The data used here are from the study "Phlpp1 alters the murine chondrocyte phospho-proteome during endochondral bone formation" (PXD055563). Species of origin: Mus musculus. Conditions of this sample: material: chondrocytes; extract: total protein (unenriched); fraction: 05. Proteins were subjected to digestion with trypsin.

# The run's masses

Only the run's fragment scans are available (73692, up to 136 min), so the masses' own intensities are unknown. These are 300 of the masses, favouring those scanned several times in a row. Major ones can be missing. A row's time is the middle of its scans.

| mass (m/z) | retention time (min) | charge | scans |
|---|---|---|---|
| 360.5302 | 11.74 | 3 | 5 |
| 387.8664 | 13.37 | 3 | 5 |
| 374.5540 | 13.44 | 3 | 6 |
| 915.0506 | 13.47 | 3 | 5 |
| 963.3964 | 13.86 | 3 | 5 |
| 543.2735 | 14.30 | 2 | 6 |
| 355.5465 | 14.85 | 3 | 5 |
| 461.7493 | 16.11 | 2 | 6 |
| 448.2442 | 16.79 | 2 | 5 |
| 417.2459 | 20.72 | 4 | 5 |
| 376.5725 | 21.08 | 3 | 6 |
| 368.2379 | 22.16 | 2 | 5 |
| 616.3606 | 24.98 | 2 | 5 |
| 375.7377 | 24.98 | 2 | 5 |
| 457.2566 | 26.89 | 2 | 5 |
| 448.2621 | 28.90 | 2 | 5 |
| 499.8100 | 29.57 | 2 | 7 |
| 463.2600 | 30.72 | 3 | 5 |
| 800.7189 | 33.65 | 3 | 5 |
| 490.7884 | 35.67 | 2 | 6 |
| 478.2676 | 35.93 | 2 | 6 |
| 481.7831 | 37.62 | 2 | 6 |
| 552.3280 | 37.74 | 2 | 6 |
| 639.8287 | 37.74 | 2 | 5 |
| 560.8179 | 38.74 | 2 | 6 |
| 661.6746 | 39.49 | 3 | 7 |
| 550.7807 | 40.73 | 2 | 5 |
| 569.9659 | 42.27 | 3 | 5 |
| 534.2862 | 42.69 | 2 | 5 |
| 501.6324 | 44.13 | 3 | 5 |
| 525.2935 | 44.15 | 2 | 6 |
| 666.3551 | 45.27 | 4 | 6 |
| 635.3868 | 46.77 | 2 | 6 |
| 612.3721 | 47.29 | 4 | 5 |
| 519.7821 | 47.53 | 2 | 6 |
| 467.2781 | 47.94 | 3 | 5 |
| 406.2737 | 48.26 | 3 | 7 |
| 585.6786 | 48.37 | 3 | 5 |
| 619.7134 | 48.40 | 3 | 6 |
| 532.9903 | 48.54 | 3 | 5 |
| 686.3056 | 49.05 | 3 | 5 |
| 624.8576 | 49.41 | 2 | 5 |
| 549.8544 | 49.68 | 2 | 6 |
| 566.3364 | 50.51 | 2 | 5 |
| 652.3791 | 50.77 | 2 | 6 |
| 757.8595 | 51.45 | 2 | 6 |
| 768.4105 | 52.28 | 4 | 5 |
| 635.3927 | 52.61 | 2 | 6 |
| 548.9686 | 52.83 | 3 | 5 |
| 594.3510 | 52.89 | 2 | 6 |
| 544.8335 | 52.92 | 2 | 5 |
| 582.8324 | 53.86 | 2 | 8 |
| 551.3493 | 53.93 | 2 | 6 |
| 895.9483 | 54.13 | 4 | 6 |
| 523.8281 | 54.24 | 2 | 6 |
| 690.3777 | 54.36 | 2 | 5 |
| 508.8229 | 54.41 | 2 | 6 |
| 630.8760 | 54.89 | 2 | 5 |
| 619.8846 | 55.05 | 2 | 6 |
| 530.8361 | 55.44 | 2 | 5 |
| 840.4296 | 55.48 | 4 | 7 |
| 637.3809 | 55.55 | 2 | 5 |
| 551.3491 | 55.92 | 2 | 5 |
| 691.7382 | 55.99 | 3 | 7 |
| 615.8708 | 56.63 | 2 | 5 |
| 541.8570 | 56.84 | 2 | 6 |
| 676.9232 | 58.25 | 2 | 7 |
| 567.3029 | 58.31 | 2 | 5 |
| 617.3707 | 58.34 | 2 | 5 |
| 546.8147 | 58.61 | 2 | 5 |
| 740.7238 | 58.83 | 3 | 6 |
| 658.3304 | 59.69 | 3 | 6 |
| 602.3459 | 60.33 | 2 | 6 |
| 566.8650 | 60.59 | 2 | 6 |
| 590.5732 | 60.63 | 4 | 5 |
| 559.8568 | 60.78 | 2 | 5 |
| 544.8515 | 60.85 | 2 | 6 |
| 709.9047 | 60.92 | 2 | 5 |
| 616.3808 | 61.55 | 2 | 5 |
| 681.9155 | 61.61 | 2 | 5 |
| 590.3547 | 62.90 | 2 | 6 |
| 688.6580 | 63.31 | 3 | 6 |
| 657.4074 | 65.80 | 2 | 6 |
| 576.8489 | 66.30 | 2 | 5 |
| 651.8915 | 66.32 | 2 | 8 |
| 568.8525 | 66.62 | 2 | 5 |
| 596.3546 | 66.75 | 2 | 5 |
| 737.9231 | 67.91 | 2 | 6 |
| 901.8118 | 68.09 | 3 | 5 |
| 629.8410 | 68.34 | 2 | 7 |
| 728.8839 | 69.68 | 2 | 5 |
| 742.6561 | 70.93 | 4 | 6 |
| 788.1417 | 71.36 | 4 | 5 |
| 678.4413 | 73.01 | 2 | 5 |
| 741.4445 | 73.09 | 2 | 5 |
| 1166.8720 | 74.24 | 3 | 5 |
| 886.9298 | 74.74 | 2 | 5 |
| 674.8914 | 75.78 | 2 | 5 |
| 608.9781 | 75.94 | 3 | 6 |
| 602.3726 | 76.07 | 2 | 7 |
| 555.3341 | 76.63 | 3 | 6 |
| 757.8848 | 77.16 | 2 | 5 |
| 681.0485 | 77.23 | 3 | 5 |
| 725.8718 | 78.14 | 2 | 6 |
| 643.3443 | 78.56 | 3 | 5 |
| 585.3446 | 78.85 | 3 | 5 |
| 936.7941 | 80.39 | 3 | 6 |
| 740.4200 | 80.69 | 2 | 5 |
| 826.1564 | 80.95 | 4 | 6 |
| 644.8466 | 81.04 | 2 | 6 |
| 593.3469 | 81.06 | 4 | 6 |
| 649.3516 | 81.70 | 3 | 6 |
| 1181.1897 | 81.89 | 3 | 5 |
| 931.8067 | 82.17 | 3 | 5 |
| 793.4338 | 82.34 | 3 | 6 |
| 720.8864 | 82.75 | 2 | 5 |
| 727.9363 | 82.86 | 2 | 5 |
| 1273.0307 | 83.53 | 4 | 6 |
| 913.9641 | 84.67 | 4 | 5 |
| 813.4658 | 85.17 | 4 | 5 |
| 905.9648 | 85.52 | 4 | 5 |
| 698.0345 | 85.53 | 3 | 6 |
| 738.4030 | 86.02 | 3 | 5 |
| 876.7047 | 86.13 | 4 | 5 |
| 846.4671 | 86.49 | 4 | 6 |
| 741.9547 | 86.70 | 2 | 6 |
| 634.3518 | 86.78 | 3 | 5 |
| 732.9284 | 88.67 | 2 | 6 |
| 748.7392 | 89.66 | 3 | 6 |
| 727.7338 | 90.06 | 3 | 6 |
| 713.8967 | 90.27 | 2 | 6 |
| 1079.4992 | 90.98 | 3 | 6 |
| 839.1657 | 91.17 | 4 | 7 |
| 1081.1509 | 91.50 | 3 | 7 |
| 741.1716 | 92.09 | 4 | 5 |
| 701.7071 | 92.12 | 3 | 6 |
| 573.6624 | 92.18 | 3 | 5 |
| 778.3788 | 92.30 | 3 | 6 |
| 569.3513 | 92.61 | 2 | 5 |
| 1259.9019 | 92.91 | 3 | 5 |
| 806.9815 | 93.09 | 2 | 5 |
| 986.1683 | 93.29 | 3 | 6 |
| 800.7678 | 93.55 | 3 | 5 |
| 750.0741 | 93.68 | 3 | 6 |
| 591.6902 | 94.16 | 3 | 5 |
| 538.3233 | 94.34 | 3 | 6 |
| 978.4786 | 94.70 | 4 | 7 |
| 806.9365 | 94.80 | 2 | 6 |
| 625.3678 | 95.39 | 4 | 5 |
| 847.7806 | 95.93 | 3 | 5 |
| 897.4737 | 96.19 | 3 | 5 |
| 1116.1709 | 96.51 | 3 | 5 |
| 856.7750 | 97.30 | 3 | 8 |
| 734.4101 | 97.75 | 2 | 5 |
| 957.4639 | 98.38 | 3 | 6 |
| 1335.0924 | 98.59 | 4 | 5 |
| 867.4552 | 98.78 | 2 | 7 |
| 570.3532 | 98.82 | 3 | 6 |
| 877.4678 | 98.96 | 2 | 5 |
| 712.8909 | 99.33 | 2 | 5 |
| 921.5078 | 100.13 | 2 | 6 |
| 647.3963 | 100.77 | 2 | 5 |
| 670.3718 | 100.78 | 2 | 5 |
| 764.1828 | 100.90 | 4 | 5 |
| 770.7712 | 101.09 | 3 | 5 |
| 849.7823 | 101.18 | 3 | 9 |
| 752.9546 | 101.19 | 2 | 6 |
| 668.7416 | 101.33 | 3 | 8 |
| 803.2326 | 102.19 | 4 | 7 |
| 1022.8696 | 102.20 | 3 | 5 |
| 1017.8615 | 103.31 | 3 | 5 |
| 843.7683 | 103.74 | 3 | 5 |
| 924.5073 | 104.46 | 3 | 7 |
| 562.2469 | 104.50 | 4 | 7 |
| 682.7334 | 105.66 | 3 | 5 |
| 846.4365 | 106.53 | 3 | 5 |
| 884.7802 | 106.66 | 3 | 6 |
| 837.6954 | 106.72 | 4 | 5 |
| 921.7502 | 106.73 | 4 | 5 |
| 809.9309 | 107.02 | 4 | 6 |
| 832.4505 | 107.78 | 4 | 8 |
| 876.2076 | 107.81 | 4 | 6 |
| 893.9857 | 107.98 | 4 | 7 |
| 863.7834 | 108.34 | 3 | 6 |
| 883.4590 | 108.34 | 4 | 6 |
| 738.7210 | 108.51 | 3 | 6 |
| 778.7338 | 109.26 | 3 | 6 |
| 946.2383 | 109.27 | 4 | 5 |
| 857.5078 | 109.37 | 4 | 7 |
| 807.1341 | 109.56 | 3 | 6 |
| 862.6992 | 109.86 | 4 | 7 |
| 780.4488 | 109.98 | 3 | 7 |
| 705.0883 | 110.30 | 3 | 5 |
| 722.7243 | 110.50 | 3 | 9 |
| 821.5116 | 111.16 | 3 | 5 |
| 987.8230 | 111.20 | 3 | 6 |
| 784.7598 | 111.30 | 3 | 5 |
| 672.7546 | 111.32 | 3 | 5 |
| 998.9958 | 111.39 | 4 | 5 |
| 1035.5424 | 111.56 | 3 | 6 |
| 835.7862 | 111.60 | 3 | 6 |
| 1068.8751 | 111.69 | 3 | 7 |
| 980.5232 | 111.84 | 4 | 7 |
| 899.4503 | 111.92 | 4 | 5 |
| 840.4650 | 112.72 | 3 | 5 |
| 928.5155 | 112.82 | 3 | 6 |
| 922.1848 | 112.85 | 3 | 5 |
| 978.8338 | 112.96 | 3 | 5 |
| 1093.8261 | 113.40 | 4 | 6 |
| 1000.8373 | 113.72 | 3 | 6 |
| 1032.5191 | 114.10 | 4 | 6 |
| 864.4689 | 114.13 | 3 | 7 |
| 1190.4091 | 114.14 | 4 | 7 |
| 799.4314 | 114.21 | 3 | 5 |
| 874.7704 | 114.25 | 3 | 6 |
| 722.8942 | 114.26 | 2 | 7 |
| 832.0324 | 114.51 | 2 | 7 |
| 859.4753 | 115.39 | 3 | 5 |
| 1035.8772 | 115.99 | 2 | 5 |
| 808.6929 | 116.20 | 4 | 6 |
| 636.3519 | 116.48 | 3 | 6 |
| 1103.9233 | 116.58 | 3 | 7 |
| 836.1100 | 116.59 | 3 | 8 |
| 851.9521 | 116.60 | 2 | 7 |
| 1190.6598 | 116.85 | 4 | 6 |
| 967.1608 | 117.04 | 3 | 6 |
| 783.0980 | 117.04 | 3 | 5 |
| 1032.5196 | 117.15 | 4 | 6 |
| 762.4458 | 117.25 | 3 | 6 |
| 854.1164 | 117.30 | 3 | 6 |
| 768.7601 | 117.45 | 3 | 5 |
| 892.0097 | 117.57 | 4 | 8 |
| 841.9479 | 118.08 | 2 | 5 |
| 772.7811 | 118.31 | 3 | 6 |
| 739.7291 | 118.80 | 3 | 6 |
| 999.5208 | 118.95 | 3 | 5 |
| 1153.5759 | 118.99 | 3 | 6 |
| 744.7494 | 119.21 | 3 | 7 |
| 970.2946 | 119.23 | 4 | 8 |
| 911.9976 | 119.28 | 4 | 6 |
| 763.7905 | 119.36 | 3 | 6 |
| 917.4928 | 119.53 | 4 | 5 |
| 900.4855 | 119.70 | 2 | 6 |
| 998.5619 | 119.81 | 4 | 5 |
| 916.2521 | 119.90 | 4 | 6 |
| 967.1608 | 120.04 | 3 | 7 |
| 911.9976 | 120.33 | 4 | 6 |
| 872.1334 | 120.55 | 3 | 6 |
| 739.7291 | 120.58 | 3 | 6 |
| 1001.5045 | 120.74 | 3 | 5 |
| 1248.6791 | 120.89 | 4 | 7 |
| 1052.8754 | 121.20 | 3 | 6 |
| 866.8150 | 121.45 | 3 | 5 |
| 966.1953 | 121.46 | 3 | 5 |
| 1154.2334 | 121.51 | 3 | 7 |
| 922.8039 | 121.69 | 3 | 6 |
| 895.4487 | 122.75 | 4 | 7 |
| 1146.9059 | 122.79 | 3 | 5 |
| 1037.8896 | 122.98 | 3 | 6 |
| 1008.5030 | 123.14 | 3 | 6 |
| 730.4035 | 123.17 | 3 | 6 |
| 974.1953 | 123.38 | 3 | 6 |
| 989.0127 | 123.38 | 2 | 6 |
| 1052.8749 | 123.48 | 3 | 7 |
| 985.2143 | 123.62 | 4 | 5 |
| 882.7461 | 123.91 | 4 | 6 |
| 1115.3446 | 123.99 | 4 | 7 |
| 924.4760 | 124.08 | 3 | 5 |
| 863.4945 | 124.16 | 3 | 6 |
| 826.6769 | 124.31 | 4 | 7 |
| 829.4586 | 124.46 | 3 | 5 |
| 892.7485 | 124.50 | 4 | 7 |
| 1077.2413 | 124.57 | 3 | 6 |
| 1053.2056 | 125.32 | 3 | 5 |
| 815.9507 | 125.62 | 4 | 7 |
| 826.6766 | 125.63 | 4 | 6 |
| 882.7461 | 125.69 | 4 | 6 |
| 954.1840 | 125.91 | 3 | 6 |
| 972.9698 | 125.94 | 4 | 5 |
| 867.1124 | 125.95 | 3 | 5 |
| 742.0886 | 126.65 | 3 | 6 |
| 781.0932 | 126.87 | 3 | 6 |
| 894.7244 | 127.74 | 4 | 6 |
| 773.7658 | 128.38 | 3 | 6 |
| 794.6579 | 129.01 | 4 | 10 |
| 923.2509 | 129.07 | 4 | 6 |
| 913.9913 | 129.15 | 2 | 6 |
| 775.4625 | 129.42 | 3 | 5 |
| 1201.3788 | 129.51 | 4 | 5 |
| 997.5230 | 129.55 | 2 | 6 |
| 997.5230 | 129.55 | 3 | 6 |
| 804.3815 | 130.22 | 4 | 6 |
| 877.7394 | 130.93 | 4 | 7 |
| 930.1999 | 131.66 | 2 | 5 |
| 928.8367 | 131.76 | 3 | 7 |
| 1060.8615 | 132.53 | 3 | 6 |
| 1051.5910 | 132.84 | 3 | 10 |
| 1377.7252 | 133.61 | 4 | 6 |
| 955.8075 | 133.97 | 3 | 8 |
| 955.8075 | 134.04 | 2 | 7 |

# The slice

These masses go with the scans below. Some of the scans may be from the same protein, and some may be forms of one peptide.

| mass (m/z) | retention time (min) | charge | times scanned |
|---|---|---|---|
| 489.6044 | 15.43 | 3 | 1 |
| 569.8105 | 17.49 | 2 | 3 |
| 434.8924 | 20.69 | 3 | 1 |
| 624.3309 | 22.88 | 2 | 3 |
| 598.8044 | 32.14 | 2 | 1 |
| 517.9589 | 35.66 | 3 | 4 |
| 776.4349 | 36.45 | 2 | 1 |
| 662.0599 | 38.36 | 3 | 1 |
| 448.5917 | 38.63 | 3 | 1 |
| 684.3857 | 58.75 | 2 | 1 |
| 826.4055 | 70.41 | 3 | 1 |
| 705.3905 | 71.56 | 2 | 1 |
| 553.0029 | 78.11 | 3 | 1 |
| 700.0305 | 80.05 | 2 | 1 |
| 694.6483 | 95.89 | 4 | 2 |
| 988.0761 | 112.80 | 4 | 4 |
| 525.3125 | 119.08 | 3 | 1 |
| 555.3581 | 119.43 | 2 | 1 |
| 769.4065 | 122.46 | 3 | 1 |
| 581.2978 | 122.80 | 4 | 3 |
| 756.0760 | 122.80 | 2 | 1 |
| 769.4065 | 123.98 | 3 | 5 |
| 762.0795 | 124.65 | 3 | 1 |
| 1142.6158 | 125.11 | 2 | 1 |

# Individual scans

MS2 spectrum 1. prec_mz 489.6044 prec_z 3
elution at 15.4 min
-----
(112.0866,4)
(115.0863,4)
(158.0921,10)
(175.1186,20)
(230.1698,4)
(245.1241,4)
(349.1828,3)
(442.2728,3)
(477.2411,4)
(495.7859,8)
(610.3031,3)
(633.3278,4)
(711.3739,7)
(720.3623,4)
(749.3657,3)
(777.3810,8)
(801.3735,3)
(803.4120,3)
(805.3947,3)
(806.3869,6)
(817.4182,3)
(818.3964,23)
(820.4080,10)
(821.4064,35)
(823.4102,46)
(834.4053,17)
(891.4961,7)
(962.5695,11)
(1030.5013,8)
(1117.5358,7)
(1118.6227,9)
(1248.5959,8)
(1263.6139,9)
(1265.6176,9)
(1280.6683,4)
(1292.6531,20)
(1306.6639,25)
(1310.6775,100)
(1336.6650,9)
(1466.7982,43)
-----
Call: (+304.21)-SGR(+28.03)GGSGVQSSR
Confidence: 85%
Peak annotations: [(175.1186, "y1"), (349.1828, "y3"), (477.2411, "y4"), (633.3278, "y6"), (720.3623, "y7"), (777.3810, "y8"), (834.4053, "y9"), (891.4961, "b7"), (495.7859, "b8++"), (1118.6227, "b9"), (158.0921, "y1-NH3"), (245.1241, "y2-NH3"), (1466.7982, "prec"), (112.0866, "imm. R-NH3")]

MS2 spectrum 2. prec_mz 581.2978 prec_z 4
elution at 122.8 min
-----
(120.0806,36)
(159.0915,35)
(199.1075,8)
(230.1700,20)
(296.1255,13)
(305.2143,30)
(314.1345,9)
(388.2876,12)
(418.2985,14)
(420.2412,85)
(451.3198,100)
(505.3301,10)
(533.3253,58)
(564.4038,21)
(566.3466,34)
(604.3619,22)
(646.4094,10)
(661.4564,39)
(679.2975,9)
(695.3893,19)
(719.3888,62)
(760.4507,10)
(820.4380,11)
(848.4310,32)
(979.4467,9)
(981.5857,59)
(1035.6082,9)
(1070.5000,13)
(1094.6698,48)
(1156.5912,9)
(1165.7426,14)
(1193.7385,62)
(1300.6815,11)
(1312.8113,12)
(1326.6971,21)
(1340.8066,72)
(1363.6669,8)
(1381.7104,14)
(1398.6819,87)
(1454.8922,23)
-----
Call: (+304.21)-DLADELALVDVMEDK(+304.21) and a calcium ion in place of two protons (+37.947 Da), position not fixed by the fragments
Confidence: 90%
Peak annotations: [(451.3198, "y1"), (566.3466, "y2"), (695.3893, "y3"), (420.2412, "b1"), (533.3253, "b2"), (604.3619, "b3"), (719.3888, "b4"), (1070.5000, "b7"), (505.3301, "a2"), (305.2143, "tag ion")]

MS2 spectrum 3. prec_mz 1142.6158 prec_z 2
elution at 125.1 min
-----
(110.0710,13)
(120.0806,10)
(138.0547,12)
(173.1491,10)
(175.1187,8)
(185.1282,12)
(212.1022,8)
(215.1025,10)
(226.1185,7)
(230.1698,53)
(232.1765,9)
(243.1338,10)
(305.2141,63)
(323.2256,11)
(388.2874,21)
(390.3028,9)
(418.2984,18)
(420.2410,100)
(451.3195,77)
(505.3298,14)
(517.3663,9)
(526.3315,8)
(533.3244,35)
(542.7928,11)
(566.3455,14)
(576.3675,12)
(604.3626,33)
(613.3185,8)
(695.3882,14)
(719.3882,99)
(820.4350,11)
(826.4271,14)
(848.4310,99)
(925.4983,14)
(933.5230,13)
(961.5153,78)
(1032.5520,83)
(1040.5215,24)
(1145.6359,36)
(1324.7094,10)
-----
Against scan 2, this peptide measures about 37.95 Da lighter. Shared peaks include scan 2's b1, b2, b3, b4, y1, y2 and y3. Moved by the same mass: that scan's b7 to 1032.5520.
Call: (+304.21)-DLADELALVDVMEDK(+304.21)
Confidence: 99%
Peak annotations: [(451.3195, "y1"), (566.3455, "y2"), (695.3882, "y3"), (826.4271, "y4"), (925.4983, "y5"), (1040.5215, "y6"), (420.2410, "b1"), (533.3244, "b2"), (604.3626, "b3"), (719.3882, "b4"), (848.4310, "b5"), (961.5153, "b6"), (1032.5520, "b7"), (1145.6359, "b8"), (505.3298, "a2"), (576.3675, "a3"), (820.4350, "a5"), (933.5230, "a6"), (185.1282, "LA internal"), (215.1025, "VD internal"), (243.1338, "EL internal"), (305.2141, "tag ion")]

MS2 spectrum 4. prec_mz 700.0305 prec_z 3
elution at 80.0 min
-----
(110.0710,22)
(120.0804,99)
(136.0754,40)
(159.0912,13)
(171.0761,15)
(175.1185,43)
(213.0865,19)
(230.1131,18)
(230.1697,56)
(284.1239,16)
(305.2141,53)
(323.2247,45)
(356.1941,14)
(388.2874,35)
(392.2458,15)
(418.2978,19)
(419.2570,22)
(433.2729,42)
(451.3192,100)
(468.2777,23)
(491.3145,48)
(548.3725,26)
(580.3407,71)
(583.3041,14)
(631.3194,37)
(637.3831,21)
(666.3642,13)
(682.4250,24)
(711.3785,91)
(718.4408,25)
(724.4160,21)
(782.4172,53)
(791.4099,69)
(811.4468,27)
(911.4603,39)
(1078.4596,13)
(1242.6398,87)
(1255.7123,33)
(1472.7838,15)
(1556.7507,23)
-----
Call: (+304.21)-QFMAETQFSSGEK(+304.21)
Confidence: 99%
Peak annotations: [(451.3192, "y1"), (637.3831, "y3"), (724.4160, "y4"), (811.4468, "y5"), (433.2729, "b1"), (580.3407, "b2"), (711.3785, "b3"), (782.4172, "b4"), (911.4603, "b5"), (120.0804, "imm. F"), (305.2141, "tag ion")]

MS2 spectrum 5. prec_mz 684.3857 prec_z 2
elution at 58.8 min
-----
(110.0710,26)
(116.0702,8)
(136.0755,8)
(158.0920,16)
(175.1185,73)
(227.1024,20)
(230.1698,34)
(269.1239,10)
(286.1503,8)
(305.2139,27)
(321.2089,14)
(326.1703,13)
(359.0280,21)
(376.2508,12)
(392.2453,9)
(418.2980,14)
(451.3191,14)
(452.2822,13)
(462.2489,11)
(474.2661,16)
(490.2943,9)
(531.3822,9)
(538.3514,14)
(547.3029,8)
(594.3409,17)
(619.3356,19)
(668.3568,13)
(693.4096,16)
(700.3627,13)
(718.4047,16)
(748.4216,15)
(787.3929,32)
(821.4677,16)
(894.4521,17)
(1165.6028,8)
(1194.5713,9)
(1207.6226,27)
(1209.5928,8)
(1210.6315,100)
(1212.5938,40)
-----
Call: (+304.21)-STTVQLMQR
Confidence: 99%
Peak annotations: [(175.1185, "y1"), (547.3029, "y4"), (392.2453, "b1"), (594.3409, "b3"), (693.4096, "b4"), (821.4677, "b5"), (158.0920, "y1-NH3"), (286.1503, "y2-NH3"), (305.2139, "tag ion")]
Probable co-eluting peptide: (+304.21)-FESPEVAER, charge 2, m/z 684.36; its peaks: y4 474.2661, b3 668.3568, y6 700.3627, y7 787.3929, b5 894.4521

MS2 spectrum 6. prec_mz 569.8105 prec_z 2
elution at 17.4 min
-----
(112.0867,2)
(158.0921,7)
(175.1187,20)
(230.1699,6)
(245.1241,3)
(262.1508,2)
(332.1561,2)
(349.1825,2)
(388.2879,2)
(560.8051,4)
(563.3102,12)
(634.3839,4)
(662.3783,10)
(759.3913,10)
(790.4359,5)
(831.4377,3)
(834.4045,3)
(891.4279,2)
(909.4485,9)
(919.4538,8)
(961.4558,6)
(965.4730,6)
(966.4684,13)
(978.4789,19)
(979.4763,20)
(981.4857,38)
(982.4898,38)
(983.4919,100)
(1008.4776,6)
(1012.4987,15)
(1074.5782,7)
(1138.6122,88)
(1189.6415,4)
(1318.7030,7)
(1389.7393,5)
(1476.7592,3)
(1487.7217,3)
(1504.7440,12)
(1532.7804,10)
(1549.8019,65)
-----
Relative to scan 1, this peptide measures about 328.18 Da lighter. Recurring here: scan 1's y1 and y3. Moved by the same mass: scan 1's b7 to 563.3102 (b4 here), b9 to 790.4359 (b6 here).
Call: (+304.21)-GGSGVQSSR
Confidence: 90%
Peak annotations: [(175.1187, "y1"), (262.1508, "y2"), (349.1825, "y3"), (563.3102, "b4"), (662.3783, "b5"), (790.4359, "b6"), (158.0921, "y1-NH3"), (245.1241, "y2-NH3"), (332.1561, "y3-NH3"), (634.3839, "a5"), (560.8051, "prec-H2O++"), (1138.6122, "prec"), (112.0867, "imm. R-NH3")]

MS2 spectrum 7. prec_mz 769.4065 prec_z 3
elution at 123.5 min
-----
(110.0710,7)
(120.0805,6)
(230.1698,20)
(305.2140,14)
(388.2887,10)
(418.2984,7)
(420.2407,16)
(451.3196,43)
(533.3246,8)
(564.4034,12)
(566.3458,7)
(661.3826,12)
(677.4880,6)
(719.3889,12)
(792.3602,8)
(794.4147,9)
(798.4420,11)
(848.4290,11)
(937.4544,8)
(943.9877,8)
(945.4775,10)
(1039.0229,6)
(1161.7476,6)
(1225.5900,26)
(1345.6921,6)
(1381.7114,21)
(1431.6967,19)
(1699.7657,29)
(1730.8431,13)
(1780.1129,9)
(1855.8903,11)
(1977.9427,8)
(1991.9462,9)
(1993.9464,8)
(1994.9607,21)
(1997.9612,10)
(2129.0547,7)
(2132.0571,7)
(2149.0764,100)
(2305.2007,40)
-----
Compared with scan 3, this peptide measures about 21.98 Da heavier. The peaks in common include scan 3's b1, b2, b4, b5, y1 and y2.
Call: (+304.21)-DLADELALVDVMEDK(+304.21) + a sodium ion in place of a proton (+21.982 Da) (site open)
Confidence: 90%
Peak annotations: [(451.3196, "y1"), (566.3458, "y2"), (1345.6921, "y9"), (794.4147, "y11++"), (943.9877, "y14++"), (420.2407, "b1"), (533.3246, "b2"), (719.3889, "b4"), (848.4290, "b5"), (1381.7114, "b10"), (1855.8903, "b14"), (305.2140, "tag ion")]

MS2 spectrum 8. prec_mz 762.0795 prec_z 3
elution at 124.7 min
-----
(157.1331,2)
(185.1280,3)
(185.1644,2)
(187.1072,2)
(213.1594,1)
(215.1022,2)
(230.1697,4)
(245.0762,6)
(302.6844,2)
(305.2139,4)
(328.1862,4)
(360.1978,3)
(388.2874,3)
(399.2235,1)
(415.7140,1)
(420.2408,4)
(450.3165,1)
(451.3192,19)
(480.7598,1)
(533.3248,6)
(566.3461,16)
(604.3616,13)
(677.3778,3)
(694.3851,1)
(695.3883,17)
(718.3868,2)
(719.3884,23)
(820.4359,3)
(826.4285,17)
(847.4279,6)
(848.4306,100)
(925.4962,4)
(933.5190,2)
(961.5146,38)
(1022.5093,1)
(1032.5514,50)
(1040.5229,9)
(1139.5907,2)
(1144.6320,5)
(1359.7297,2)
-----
The same neutral mass as scan 3, at another charge and at about the same time. Recurring here: scan 3's b6, b7, y1, y2, y3, y4, y5 and y6.
Call: (+304.21)-DLADELALVDVMEDK(+304.21)
Confidence: 99%
Peak annotations: [(451.3192, "y1"), (566.3461, "y2"), (695.3883, "y3"), (826.4285, "y4"), (925.4962, "y5"), (1040.5229, "y6"), (1139.5907, "y7"), (420.2408, "b1"), (533.3248, "b2"), (604.3616, "b3"), (719.3884, "b4"), (848.4306, "b5"), (961.5146, "b6"), (1032.5514, "b7"), (1359.7297, "b10"), (677.3778, "y3-H2O"), (1022.5093, "y6-H2O"), (820.4359, "a5"), (933.5190, "a6"), (157.1331, "LA-CO internal"), (185.1280, "LA internal"), (185.1644, "LV-CO internal"), (187.1072, "VD-CO internal"), (213.1594, "LV internal"), (215.1022, "VD internal"), (245.0762, "DE internal"), (328.1862, "LVD internal"), (399.2235, "ALVD internal"), (305.2139, "tag ion")]

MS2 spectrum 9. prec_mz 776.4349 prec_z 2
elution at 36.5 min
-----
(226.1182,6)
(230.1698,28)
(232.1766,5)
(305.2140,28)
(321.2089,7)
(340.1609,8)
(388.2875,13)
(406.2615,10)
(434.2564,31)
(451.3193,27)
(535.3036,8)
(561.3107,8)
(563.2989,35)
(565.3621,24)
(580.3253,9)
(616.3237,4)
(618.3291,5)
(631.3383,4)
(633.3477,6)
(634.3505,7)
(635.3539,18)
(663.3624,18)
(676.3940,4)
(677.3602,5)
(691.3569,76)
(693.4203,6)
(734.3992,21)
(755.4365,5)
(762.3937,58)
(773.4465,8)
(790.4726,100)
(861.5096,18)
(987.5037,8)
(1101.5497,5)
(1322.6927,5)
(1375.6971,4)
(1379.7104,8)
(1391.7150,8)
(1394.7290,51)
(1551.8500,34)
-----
Call: (+304.21)-EEQAPQNK(+304.21)
Confidence: 99%
Peak annotations: [(451.3193, "y1"), (565.3621, "y2"), (693.4203, "y3"), (790.4726, "y4"), (861.5096, "y5"), (434.2564, "b1"), (563.2989, "b2"), (691.3569, "b3"), (762.3937, "b4"), (987.5037, "b6"), (1101.5497, "b7"), (676.3940, "y3-NH3"), (773.4465, "y4-NH3"), (406.2615, "a1"), (535.3036, "a2"), (663.3624, "a3"), (734.3992, "a4"), (1551.8500, "prec"), (226.1182, "PQ internal"), (340.1609, "PQN internal"), (305.2140, "tag ion")]

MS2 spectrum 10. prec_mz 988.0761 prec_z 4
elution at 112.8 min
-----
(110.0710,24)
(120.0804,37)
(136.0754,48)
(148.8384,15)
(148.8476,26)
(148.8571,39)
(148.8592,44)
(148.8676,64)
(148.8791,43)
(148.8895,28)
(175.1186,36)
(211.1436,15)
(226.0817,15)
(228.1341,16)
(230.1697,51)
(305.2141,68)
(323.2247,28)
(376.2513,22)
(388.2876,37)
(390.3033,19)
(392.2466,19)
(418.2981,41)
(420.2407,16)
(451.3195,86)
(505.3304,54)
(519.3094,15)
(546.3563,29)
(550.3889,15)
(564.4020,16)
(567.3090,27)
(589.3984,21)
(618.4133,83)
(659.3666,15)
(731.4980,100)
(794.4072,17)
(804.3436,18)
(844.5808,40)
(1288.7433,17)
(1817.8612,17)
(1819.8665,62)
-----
Call: (+304.21)-ISIIINASAPPYTVQNELK(+304.21)PEQIEQLK(+304.21)
Confidence: 90%
Peak annotations: [(451.3195, "y1"), (564.4020, "y2"), (1288.7433, "y8"), (418.2981, "b1"), (505.3304, "b2"), (618.4133, "b3"), (731.4980, "b4"), (844.5808, "b5"), (390.3033, "a1"), (136.0754, "imm. Y"), (305.2141, "tag ion")]

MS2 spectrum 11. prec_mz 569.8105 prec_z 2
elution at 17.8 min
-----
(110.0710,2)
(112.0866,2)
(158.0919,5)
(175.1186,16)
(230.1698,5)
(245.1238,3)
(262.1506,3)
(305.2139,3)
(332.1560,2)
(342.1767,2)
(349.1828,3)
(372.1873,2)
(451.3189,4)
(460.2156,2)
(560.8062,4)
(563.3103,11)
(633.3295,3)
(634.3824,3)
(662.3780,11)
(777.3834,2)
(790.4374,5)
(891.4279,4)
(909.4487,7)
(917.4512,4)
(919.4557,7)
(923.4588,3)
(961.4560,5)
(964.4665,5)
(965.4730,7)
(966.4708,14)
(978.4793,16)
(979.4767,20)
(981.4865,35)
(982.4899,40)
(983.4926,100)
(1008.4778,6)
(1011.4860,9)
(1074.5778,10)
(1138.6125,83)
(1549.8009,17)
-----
Same precursor as scan 6 and at about the same time. Recurring here: that scan's b4, b5, b6, y1, y2 and y3.
Call: (+304.21)-GGSGVQSSR
Confidence: 90%
Peak annotations: [(175.1186, "y1"), (262.1506, "y2"), (349.1828, "y3"), (633.3295, "y6"), (777.3834, "y8"), (563.3103, "b4"), (662.3780, "b5"), (790.4374, "b6"), (158.0919, "y1-NH3"), (245.1238, "y2-NH3"), (332.1560, "y3-NH3"), (460.2156, "y4-NH3"), (634.3824, "a5"), (560.8062, "prec-H2O++"), (1138.6125, "prec"), (112.0866, "imm. R-NH3"), (305.2139, "tag ion")]

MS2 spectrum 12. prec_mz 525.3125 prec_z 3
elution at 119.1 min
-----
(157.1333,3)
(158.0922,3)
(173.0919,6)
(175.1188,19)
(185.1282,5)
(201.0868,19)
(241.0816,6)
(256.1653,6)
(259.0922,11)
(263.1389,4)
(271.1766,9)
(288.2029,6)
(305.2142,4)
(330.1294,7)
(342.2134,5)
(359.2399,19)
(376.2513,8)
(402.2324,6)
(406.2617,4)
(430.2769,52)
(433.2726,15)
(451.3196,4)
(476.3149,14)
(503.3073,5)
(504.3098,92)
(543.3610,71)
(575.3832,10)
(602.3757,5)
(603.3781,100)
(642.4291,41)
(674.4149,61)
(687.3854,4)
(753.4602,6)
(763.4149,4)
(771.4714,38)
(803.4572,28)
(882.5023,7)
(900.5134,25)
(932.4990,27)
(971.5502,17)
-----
Call: (+304.21)-AGAVAEEVLAAIR
Confidence: 99%
Peak annotations: [(175.1188, "y1"), (288.2029, "y2"), (359.2399, "y3"), (430.2769, "y4"), (543.3610, "y5"), (642.4291, "y6"), (771.4714, "y7"), (900.5134, "y8"), (971.5502, "y9"), (376.2513, "b1"), (433.2726, "b2"), (504.3098, "b3"), (603.3781, "b4"), (674.4149, "b5"), (803.4572, "b6"), (932.4990, "b7"), (158.0922, "y1-NH3"), (271.1766, "y2-NH3"), (342.2134, "y3-NH3"), (753.4602, "y7-H2O"), (882.5023, "y8-H2O"), (476.3149, "a3"), (575.3832, "a4"), (157.1333, "LA-CO internal"), (173.0919, "AE-CO internal"), (185.1282, "LA internal"), (201.0868, "AE internal"), (241.0816, "EE-H2O internal"), (256.1653, "LAA internal"), (259.0922, "EE internal"), (330.1294, "AEE internal"), (305.2142, "tag ion")]

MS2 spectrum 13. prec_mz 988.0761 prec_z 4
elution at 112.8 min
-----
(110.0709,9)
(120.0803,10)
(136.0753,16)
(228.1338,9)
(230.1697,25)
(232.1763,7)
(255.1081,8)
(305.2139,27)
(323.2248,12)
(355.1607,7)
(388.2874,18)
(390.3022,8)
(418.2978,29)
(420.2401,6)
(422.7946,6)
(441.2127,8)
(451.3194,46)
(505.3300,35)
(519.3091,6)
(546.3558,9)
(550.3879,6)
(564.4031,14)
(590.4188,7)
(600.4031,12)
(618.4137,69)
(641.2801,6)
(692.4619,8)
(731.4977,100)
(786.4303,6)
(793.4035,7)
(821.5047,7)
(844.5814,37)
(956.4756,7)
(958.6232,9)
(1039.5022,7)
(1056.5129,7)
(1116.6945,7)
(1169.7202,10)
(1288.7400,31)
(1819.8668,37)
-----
The same precursor as scan 10 and at about the same time. The peaks in common include scan 10's b1, b2, b3, b4, b5, y1, y2 and y8.
Call: (+304.21)-ISIIINASAPPYTVQNELK(+304.21)PEQIEQLK(+304.21)
Confidence: 90%
Peak annotations: [(451.3194, "y1"), (564.4031, "y2"), (692.4619, "y3"), (821.5047, "y4"), (1288.7400, "y8"), (418.2978, "b1"), (505.3300, "b2"), (618.4137, "b3"), (731.4977, "b4"), (844.5814, "b5"), (958.6232, "b6"), (1116.6945, "b8"), (600.4031, "b3-H2O"), (1169.7202, "b9-H2O"), (390.3022, "a1"), (590.4188, "a3"), (228.1338, "IN internal"), (355.1607, "PEQ internal"), (136.0753, "imm. Y"), (305.2139, "tag ion")]

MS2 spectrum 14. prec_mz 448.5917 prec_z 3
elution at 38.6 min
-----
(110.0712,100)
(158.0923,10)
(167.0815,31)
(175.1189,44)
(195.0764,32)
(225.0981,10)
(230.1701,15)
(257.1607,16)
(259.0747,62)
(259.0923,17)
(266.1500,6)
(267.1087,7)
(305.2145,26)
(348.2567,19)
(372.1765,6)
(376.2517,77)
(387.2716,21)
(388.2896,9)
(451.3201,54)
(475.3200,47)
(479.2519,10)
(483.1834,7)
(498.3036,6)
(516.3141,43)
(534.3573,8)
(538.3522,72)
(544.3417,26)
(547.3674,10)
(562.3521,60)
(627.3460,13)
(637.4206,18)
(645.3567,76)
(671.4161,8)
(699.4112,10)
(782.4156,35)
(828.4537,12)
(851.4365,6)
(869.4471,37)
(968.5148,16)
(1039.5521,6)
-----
Call: (+304.21)-AVSHEEIVR
Confidence: 99%
Peak annotations: [(175.1189, "y1"), (387.2716, "y3"), (516.3141, "y4"), (645.3567, "y5"), (782.4156, "y6"), (869.4471, "y7"), (968.5148, "y8"), (376.2517, "b1"), (475.3200, "b2"), (562.3521, "b3"), (699.4112, "b4"), (828.4537, "b5"), (479.2519, "b6++"), (158.0923, "y1-NH3"), (257.1607, "y2-NH3"), (498.3036, "y4-H2O"), (627.3460, "y5-H2O"), (851.4365, "y7-H2O"), (544.3417, "b3-H2O"), (348.2567, "a1"), (534.3573, "a3"), (671.4161, "a4"), (225.0981, "SH internal"), (259.0923, "EE internal"), (267.1087, "HE internal"), (372.1765, "EEI internal"), (483.1834, "SHEE internal"), (110.0712, "imm. H"), (305.2145, "tag ion")]

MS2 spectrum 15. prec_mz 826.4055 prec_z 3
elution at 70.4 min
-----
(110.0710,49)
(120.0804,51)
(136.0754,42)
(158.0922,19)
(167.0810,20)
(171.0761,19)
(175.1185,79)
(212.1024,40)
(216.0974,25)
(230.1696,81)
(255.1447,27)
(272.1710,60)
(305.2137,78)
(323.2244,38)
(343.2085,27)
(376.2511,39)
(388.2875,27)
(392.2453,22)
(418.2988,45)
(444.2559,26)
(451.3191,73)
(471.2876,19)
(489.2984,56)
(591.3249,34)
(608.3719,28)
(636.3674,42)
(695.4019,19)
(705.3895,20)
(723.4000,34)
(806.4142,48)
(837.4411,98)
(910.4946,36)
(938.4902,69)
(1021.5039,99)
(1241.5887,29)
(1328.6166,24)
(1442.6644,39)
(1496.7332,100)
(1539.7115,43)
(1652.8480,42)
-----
Call: (+304.21)-PSFSNTPNSGYSQSQFTAPR
Confidence: 98%
Peak annotations: [(175.1185, "y1"), (272.1710, "y2"), (343.2085, "y3"), (444.2559, "y4"), (591.3249, "y5"), (806.4142, "y7"), (1021.5039, "y9"), (1241.5887, "y11"), (1328.6166, "y12"), (1442.6644, "y13"), (1539.7115, "y14"), (489.2984, "b2"), (636.3674, "b3"), (723.4000, "b4"), (837.4411, "b5"), (938.4902, "b6"), (158.0922, "y1-NH3"), (255.1447, "y2-NH3"), (471.2876, "b2-H2O"), (705.3895, "b4-H2O"), (608.3719, "a3"), (695.4019, "a4"), (910.4946, "a6"), (212.1024, "PN internal"), (216.0974, "NT internal"), (120.0804, "imm. F"), (136.0754, "imm. Y"), (305.2137, "tag ion")]

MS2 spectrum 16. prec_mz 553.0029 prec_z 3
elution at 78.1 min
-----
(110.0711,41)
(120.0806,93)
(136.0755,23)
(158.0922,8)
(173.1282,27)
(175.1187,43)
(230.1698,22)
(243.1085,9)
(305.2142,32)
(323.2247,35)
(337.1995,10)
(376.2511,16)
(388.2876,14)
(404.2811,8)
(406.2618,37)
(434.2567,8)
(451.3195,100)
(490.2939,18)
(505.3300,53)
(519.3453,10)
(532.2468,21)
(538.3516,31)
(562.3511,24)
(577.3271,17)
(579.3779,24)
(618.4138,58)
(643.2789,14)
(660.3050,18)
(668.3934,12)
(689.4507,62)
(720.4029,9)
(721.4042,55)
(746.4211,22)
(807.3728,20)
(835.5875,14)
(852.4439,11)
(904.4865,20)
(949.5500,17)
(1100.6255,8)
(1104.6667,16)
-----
Call: (+304.21)-TVIAFGGQQK(+304.21)
Confidence: 99%
Peak annotations: [(451.3195, "y1"), (579.3779, "y2"), (406.2618, "b1"), (505.3300, "b2"), (618.4138, "b3"), (689.4507, "b4"), (562.3511, "y2-NH3"), (243.1085, "GGQ internal"), (120.0806, "imm. F"), (305.2142, "tag ion")]
Probable co-eluting peptide: (+304.21)-TISDMFQNQDR, charge 3, m/z 553.61; its peaks: y1 175.1187, b2 519.3453, y4 532.2468, y5 660.3050, b4 721.4042, y6 807.3728, b5 852.4439

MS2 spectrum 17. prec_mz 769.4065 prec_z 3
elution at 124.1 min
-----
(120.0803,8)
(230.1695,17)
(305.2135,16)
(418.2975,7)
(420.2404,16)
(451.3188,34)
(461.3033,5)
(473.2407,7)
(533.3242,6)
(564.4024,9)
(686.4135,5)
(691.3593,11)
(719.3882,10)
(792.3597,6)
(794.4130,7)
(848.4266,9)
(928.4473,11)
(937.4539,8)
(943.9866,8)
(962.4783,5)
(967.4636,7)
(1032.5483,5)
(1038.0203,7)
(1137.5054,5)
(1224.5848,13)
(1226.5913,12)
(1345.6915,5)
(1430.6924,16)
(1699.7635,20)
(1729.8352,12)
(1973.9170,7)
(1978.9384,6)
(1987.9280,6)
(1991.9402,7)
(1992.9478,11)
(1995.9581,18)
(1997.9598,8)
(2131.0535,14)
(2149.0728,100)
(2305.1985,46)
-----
Same precursor as scan 7. A modification may sit on another residue here, which would move the fragments between the two sites. Recurring here: that scan's b1, b2, b4, b5, y1, y9, y11++ and y14++.
Call: (+304.21)-DLADELALVDVMEDK(+304.21), carrying a sodium ion in place of a proton (+21.982 Da) at an undetermined site
Confidence: 90%
Peak annotations: [(451.3188, "y1"), (1345.6915, "y9"), (794.4130, "y11++"), (943.9866, "y14++"), (420.2404, "b1"), (533.3242, "b2"), (719.3882, "b4"), (848.4266, "b5"), (1032.5483, "b7"), (305.2135, "tag ion")]

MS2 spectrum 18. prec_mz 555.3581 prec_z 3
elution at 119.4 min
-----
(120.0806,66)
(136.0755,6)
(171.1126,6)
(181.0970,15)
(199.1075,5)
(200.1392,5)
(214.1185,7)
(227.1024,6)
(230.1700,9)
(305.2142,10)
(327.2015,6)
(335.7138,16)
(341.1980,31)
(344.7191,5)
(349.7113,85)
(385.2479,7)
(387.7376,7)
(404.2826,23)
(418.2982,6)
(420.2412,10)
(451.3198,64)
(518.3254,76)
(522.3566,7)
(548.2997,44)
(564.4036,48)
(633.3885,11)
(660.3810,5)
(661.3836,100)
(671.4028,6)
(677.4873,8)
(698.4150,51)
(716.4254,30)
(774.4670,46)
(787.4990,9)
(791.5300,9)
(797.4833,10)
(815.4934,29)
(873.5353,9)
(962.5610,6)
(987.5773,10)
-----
Call: (+304.21)-DQLIVNLLK(+304.21)
Confidence: 99%
Peak annotations: [(451.3198, "y1"), (564.4036, "y2"), (677.4873, "y3"), (791.5300, "y4"), (420.2412, "b1"), (548.2997, "b2"), (661.3836, "b3"), (774.4670, "b4"), (873.5353, "b5"), (987.5773, "b6"), (633.3885, "a3"), (327.2015, "IVN internal"), (305.2142, "tag ion")]

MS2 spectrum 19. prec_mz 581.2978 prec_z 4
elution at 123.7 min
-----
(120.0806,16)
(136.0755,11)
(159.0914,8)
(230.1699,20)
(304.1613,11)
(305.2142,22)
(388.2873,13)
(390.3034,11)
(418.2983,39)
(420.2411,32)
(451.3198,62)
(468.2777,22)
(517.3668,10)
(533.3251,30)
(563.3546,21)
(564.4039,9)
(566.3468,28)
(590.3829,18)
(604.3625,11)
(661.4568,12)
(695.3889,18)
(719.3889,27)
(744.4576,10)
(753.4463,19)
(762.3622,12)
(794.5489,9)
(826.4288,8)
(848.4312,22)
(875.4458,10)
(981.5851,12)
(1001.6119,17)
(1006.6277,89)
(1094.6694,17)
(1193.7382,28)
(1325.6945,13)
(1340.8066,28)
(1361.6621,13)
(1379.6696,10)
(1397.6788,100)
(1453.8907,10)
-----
Same precursor as scan 2. A modification may sit on another residue here, which would move the fragments between the two sites. Shared peaks include scan 2's b1, b2, b3, b4, y1, y2 and y3.
Call: (+304.21)-DLADELALVDVMEDK(+304.21) with a calcium ion in place of two protons (+37.947 Da); the site is not settled
Confidence: 90%
Peak annotations: [(451.3198, "y1"), (566.3468, "y2"), (695.3889, "y3"), (826.4288, "y4"), (1361.6621, "y9"), (420.2411, "b1"), (533.3251, "b2"), (604.3625, "b3"), (719.3889, "b4"), (848.4312, "b5"), (1397.6788, "b10"), (1379.6696, "b10-H2O"), (305.2142, "tag ion")]

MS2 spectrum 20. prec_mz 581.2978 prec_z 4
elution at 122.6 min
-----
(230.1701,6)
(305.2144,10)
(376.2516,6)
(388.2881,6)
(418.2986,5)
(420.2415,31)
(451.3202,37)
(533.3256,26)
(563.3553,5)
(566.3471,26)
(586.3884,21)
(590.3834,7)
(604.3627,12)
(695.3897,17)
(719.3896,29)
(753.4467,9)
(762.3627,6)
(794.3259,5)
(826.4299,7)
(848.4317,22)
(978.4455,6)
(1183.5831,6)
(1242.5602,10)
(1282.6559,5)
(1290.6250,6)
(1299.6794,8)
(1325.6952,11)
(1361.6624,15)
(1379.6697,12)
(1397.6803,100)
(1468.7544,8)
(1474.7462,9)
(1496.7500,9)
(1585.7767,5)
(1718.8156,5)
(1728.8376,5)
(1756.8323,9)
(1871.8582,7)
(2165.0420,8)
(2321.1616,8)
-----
Call: unknown

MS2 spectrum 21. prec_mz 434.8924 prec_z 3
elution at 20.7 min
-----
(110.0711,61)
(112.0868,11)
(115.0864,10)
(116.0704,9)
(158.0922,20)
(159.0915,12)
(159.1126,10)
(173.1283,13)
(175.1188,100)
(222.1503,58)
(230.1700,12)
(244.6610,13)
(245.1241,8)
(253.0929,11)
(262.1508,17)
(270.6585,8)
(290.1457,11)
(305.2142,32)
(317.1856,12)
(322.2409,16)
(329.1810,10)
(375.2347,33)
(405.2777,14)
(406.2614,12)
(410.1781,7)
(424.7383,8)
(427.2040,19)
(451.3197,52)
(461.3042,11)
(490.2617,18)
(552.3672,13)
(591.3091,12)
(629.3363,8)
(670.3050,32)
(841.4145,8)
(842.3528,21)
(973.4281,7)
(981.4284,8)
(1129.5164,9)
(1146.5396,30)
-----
Call: (+304.21)-RGDGWHDR
Confidence: 99%
Peak annotations: [(175.1188, "y1"), (290.1457, "y2"), (427.2040, "y3"), (670.3050, "y5"), (842.3528, "y7"), (317.1856, "b3++"), (158.0922, "y1-NH3"), (410.1781, "y3-NH3"), (110.0711, "imm. H"), (112.0868, "imm. R-NH3"), (159.0915, "imm. W"), (305.2142, "tag ion")]

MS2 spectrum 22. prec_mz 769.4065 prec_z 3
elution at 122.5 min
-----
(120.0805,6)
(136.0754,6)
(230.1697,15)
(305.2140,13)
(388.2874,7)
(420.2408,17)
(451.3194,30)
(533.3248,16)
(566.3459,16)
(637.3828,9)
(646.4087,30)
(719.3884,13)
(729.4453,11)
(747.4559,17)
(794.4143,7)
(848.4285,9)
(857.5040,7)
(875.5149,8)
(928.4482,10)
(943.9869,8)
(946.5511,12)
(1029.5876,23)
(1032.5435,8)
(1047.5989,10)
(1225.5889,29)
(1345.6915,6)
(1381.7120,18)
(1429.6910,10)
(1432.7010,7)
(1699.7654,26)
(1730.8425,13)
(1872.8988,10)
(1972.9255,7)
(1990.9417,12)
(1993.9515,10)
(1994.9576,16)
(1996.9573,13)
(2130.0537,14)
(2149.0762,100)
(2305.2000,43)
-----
The same precursor as scan 7. A modification may sit on another residue here, which would move the fragments between the two sites. Shared peaks include scan 7's b2, b4, b5, y1, y2, y9, y11++ and y14++.
Call: (+304.21)-DLADELALVDVMEDK(+304.21) with a sodium ion in place of a proton (+21.982 Da); the site is not settled
Confidence: 90%
Peak annotations: [(451.3194, "y1"), (566.3459, "y2"), (1345.6915, "y9"), (794.4143, "y11++"), (943.9869, "y14++"), (420.2408, "b1"), (533.3248, "b2"), (719.3884, "b4"), (848.4285, "b5"), (1032.5435, "b7"), (305.2140, "tag ion")]

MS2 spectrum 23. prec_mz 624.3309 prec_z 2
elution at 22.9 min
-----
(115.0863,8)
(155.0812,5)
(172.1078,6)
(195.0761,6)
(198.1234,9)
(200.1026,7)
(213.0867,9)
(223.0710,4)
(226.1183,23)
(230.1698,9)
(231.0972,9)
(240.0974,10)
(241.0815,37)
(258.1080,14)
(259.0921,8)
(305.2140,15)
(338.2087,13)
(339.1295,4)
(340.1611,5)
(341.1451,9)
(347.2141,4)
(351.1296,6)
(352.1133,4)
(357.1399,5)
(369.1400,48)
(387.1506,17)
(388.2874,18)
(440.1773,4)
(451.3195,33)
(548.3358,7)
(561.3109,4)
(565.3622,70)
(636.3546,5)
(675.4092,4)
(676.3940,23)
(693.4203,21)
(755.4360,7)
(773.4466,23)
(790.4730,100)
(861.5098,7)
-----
Against scan 9, the neutral mass is about 304.21 Da lighter. The peaks in common include that scan's y1, y2, y3, y4 and y5. Shifted by that mass: that scan's b2 to 259.0921, b3 to 387.1506.
Call: EEQAPQNK(+304.21)
Confidence: 99%
Peak annotations: [(451.3195, "y1"), (565.3622, "y2"), (693.4203, "y3"), (790.4730, "y4"), (861.5098, "y5"), (259.0921, "b2"), (387.1506, "b3"), (548.3358, "y2-NH3"), (675.4092, "y3-H2O"), (676.3940, "y3-NH3"), (773.4466, "y4-NH3"), (241.0815, "b2-H2O"), (369.1400, "b3-H2O"), (440.1773, "b4-H2O"), (231.0972, "a2"), (172.1078, "QA-CO internal"), (198.1234, "PQ-CO internal"), (200.1026, "QA internal"), (226.1183, "PQ internal"), (240.0974, "EQ-H2O internal"), (258.1080, "EQ internal"), (340.1611, "PQN internal"), (305.2140, "tag ion")]

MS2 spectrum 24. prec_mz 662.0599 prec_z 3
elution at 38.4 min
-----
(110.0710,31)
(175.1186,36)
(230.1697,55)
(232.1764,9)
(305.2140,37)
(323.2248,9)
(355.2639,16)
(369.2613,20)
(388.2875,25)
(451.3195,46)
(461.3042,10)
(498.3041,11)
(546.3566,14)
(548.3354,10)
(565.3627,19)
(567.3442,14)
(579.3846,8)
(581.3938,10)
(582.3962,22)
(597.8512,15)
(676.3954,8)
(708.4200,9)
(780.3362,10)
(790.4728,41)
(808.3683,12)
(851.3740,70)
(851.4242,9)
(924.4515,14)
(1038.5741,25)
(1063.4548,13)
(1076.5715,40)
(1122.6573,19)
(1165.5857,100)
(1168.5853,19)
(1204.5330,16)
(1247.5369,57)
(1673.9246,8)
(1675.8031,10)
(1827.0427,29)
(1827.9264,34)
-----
Compared with scan 9, the neutral mass is about 432.30 Da heavier. Recurring here: scan 9's y1, y2 and y4.
Call: (+304.21)-K(+304.21)EEQAPQNK(+304.21)
Confidence: 99%
Peak annotations: [(451.3195, "y1"), (565.3627, "y2"), (790.4728, "y4"), (369.2613, "b1++"), (498.3041, "b3++"), (597.8512, "b5++"), (548.3354, "y2-NH3"), (676.3954, "y3-NH3"), (305.2140, "tag ion")]

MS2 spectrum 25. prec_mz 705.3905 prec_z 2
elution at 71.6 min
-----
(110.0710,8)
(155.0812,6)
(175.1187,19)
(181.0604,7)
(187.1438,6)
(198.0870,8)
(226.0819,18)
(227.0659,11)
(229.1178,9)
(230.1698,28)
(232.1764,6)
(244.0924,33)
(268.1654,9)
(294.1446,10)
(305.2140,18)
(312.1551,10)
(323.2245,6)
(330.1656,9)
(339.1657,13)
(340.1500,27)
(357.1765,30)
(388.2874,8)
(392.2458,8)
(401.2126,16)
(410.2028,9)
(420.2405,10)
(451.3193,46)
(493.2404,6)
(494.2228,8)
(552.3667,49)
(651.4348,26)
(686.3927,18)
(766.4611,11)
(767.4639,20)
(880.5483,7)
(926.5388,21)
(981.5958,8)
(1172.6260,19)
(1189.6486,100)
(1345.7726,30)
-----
Call: (+304.21)-DITM(+15.99)VAGGLGR
Confidence: 60%
Peak annotations: [(175.1187, "y1"), (420.2405, "b1"), (926.5388, "y10-CH4SO"), (392.2458, "a1"), (305.2140, "tag ion")]

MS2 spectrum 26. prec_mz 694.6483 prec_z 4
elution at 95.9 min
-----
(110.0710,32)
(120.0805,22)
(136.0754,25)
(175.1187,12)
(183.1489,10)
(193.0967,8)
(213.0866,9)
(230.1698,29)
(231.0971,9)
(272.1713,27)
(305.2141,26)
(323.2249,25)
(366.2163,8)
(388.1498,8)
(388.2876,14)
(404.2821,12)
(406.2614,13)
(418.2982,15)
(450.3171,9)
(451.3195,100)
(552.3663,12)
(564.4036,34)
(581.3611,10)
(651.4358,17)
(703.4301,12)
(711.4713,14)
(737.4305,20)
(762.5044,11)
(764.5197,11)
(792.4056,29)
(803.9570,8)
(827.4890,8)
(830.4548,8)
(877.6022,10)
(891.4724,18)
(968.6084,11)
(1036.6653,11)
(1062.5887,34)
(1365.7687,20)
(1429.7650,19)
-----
Call: (+304.21)-LK(+304.21)GEM(+15.99)MDLQHGSLFLK(+304.21)
Confidence: 55%
Not ruled out: (+304.21)-LK(+304.21)GEMM(+15.99)DLQHGSLFLK(+304.21) (prob. 35%)
The doubt is over which residue is modified.
Peak annotations, taking the likeliest candidate: [(451.3195, "y1"), (564.4036, "y2"), (711.4713, "y3"), (968.6084, "y6"), (418.2982, "b1"), (1036.6653, "b4"), (1429.7650, "b7"), (1365.7687, "b7-CH4SO"), (110.0710, "imm. H"), (120.0805, "imm. F"), (305.2141, "tag ion")]

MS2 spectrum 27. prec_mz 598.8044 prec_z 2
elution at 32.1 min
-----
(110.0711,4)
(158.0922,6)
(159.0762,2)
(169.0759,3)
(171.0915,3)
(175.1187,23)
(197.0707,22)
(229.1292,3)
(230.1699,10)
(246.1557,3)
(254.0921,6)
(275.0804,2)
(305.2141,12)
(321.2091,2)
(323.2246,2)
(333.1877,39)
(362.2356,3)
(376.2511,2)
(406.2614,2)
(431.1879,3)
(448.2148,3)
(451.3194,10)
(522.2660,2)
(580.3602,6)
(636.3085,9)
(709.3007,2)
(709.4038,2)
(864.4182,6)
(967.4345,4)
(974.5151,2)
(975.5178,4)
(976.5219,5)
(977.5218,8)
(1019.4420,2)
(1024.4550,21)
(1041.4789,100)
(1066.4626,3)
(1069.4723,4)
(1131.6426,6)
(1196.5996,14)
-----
Call: (+304.21)-GC(+57.02)NLDSAR
Confidence: 99%
Peak annotations: [(175.1187, "y1"), (246.1557, "y2"), (333.1877, "y3"), (448.2148, "y4"), (362.2356, "b1"), (522.2660, "b2"), (636.3085, "b3"), (864.4182, "b5"), (158.0922, "y1-NH3"), (229.1292, "y2-NH3"), (431.1879, "y4-NH3"), (1196.5996, "prec"), (305.2141, "tag ion")]

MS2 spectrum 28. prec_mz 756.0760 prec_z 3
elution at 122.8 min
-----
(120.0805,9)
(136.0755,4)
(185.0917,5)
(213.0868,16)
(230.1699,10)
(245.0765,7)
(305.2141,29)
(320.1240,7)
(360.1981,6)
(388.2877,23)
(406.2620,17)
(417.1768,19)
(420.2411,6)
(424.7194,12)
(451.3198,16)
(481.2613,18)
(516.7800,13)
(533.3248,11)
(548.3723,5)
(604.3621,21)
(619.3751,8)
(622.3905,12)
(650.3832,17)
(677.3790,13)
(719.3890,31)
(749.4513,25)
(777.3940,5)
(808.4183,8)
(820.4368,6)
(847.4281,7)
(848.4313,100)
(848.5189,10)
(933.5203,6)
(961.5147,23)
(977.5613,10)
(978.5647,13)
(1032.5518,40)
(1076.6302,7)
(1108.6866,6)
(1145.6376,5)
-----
Compared with scan 8, the neutral mass is about 18.01 Da lighter. Recurring here: scan 8's b1, b2, b3, b4, b5, b6, b7 and y1. Shifted by that mass: that scan's y3 to 677.3790, y4 to 808.4183.
Call: (+304.21)-DLADELALVDVMED(-18.01)K(+304.21)
Confidence: 75%
Not ruled out: (+304.21)-DLADELALVDVME(-18.01)DK(+304.21) (prob. 10%)
The doubt is over which residue is modified.
Peak annotations, taking the likeliest candidate: [(451.3198, "y1"), (677.3790, "y3"), (808.4183, "y4"), (420.2411, "b1"), (533.3248, "b2"), (604.3621, "b3"), (719.3890, "b4"), (848.4313, "b5"), (961.5147, "b6"), (1032.5518, "b7"), (1145.6376, "b8"), (820.4368, "a5"), (933.5203, "a6"), (245.0765, "DE internal"), (305.2141, "tag ion")]

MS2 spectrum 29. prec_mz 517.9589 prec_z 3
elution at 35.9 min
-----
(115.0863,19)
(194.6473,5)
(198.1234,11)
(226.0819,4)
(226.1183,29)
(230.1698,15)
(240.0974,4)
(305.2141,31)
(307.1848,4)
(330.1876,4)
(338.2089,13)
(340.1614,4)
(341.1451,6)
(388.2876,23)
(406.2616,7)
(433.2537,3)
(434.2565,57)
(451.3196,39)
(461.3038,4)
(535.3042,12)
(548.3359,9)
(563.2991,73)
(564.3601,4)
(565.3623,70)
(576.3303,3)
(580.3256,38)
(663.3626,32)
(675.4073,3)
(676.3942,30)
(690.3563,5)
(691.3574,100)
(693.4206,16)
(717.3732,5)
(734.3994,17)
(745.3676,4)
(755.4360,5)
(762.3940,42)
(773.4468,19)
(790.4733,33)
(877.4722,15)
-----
Same neutral mass as scan 9, in a different charge state. Shared peaks include that scan's b1, b2, b3, b4, y1, y2, y3 and y4.
Call: (+304.21)-EEQAPQNK(+304.21)
Confidence: 99%
Peak annotations: [(451.3196, "y1"), (565.3623, "y2"), (693.4206, "y3"), (790.4733, "y4"), (434.2565, "b1"), (563.2991, "b2"), (691.3574, "b3"), (762.3940, "b4"), (548.3359, "y2-NH3"), (675.4073, "y3-H2O"), (676.3942, "y3-NH3"), (773.4468, "y4-NH3"), (745.3676, "b4-NH3"), (406.2616, "a1"), (535.3042, "a2"), (663.3626, "a3"), (734.3994, "a4"), (198.1234, "PQ-CO internal"), (226.1183, "PQ internal"), (340.1614, "PQN internal"), (305.2141, "tag ion")]

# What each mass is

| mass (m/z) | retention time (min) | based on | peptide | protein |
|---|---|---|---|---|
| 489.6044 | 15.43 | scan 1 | (+304.21)-SGR(+28.03)GGSGVQSSR | Nxf1 |
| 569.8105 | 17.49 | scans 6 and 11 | (+304.21)-GGSGVQSSR | Nxf1 |
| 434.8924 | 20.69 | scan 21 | (+304.21)-RGDGWHDR | Nxf1 |
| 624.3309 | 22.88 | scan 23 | EEQAPQNK(+304.21) | Ldha |
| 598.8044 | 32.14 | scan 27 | (+304.21)-GC(+57.02)NLDSAR | Ldha (or a close relative) |
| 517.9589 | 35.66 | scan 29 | (+304.21)-EEQAPQNK(+304.21) | Ldha |
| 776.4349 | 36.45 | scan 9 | (+304.21)-EEQAPQNK(+304.21) | Ldha |
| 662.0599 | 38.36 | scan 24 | (+304.21)-K(+304.21)EEQAPQNK(+304.21) | Ldha |
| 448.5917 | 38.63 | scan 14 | (+304.21)-AVSHEEIVR | Abcb1b |
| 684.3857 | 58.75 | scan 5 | (+304.21)-STTVQLMQR | Abcb1b (or a close relative) |
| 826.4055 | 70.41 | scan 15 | (+304.21)-PSFSNTPNSGYSQSQFTAPR | Caprin1 |
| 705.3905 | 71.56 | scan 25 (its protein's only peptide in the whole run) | (+304.21)-DITM(+15.99)VAGGLGR (uncertain) | Atp6ap1, if the peptide is right (rests on one peptide) |
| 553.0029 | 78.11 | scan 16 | (+304.21)-TVIAFGGQQK(+304.21) | Abcb1b |
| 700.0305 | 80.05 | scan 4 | (+304.21)-QFMAETQFSSGEK(+304.21) | Caprin1 |
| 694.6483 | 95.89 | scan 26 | (+304.21)-LK(+304.21)GEM(+15.99)MDLQHGSLFLK(+304.21) (site uncertain) | Ldha |
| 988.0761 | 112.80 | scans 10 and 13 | (+304.21)-ISIIINASAPPYTVQNELK(+304.21)PEQIEQLK(+304.21) | Nxf1 |
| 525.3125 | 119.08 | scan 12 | (+304.21)-AGAVAEEVLAAIR | Abcb1b (or a close relative) |
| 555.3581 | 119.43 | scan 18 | (+304.21)-DQLIVNLLK(+304.21) | Ldha |
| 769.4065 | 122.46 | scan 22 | (+304.21)-DLADELALVDVMEDK(+304.21) plus a sodium ion in place of a proton (+21.982 Da), site not determined | Ldha |
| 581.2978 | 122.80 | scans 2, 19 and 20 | (+304.21)-DLADELALVDVMEDK(+304.21) + a calcium ion in place of two protons (+37.947 Da) (site open) | Ldha |
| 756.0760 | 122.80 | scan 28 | (+304.21)-DLADELALVDVMED(-18.01)K(+304.21) (site uncertain) | Ldha |
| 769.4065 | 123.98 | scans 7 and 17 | (+304.21)-DLADELALVDVMEDK(+304.21) with a sodium ion in place of a proton (+21.982 Da); the site is not settled | Ldha |
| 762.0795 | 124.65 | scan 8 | (+304.21)-DLADELALVDVMEDK(+304.21) | Ldha |
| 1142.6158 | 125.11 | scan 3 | (+304.21)-DLADELALVDVMEDK(+304.21) | Ldha |

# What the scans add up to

- Scans 1, 6, 10, 11, 13 and 21: 4 peptides of Nuclear RNA export factor 1 (Nxf1, Q99JX7). These scans cover residues 39-50, 81-88 and 186-212 of its 618 residues.
- Scans 2, 3, 7, 8, 9, 17, 18, 19, 22, 23, 24, 26, 27, 28 and 29: 6 peptides of L-lactate dehydrogenase A chain (Ldha, P06151). These scans cover residues 6-22, 43-73 and 162-169 of its 332 residues. 1 of the peptides could also come from a close relative.
- Scans 4 and 15: 2 peptides of Caprin-1 (Caprin1, Q60865). These scans cover residues 296-308 and 639-658 of its 707 residues.
- Scans 5, 12, 14 and 16: 4 peptides of ATP-dependent translocase ABCB1 (Abcb1b, P06795). These scans cover residues 249-271, 433-441 and 1137-1145 of its 1276 residues. 2 of the peptides could also come from a close relative.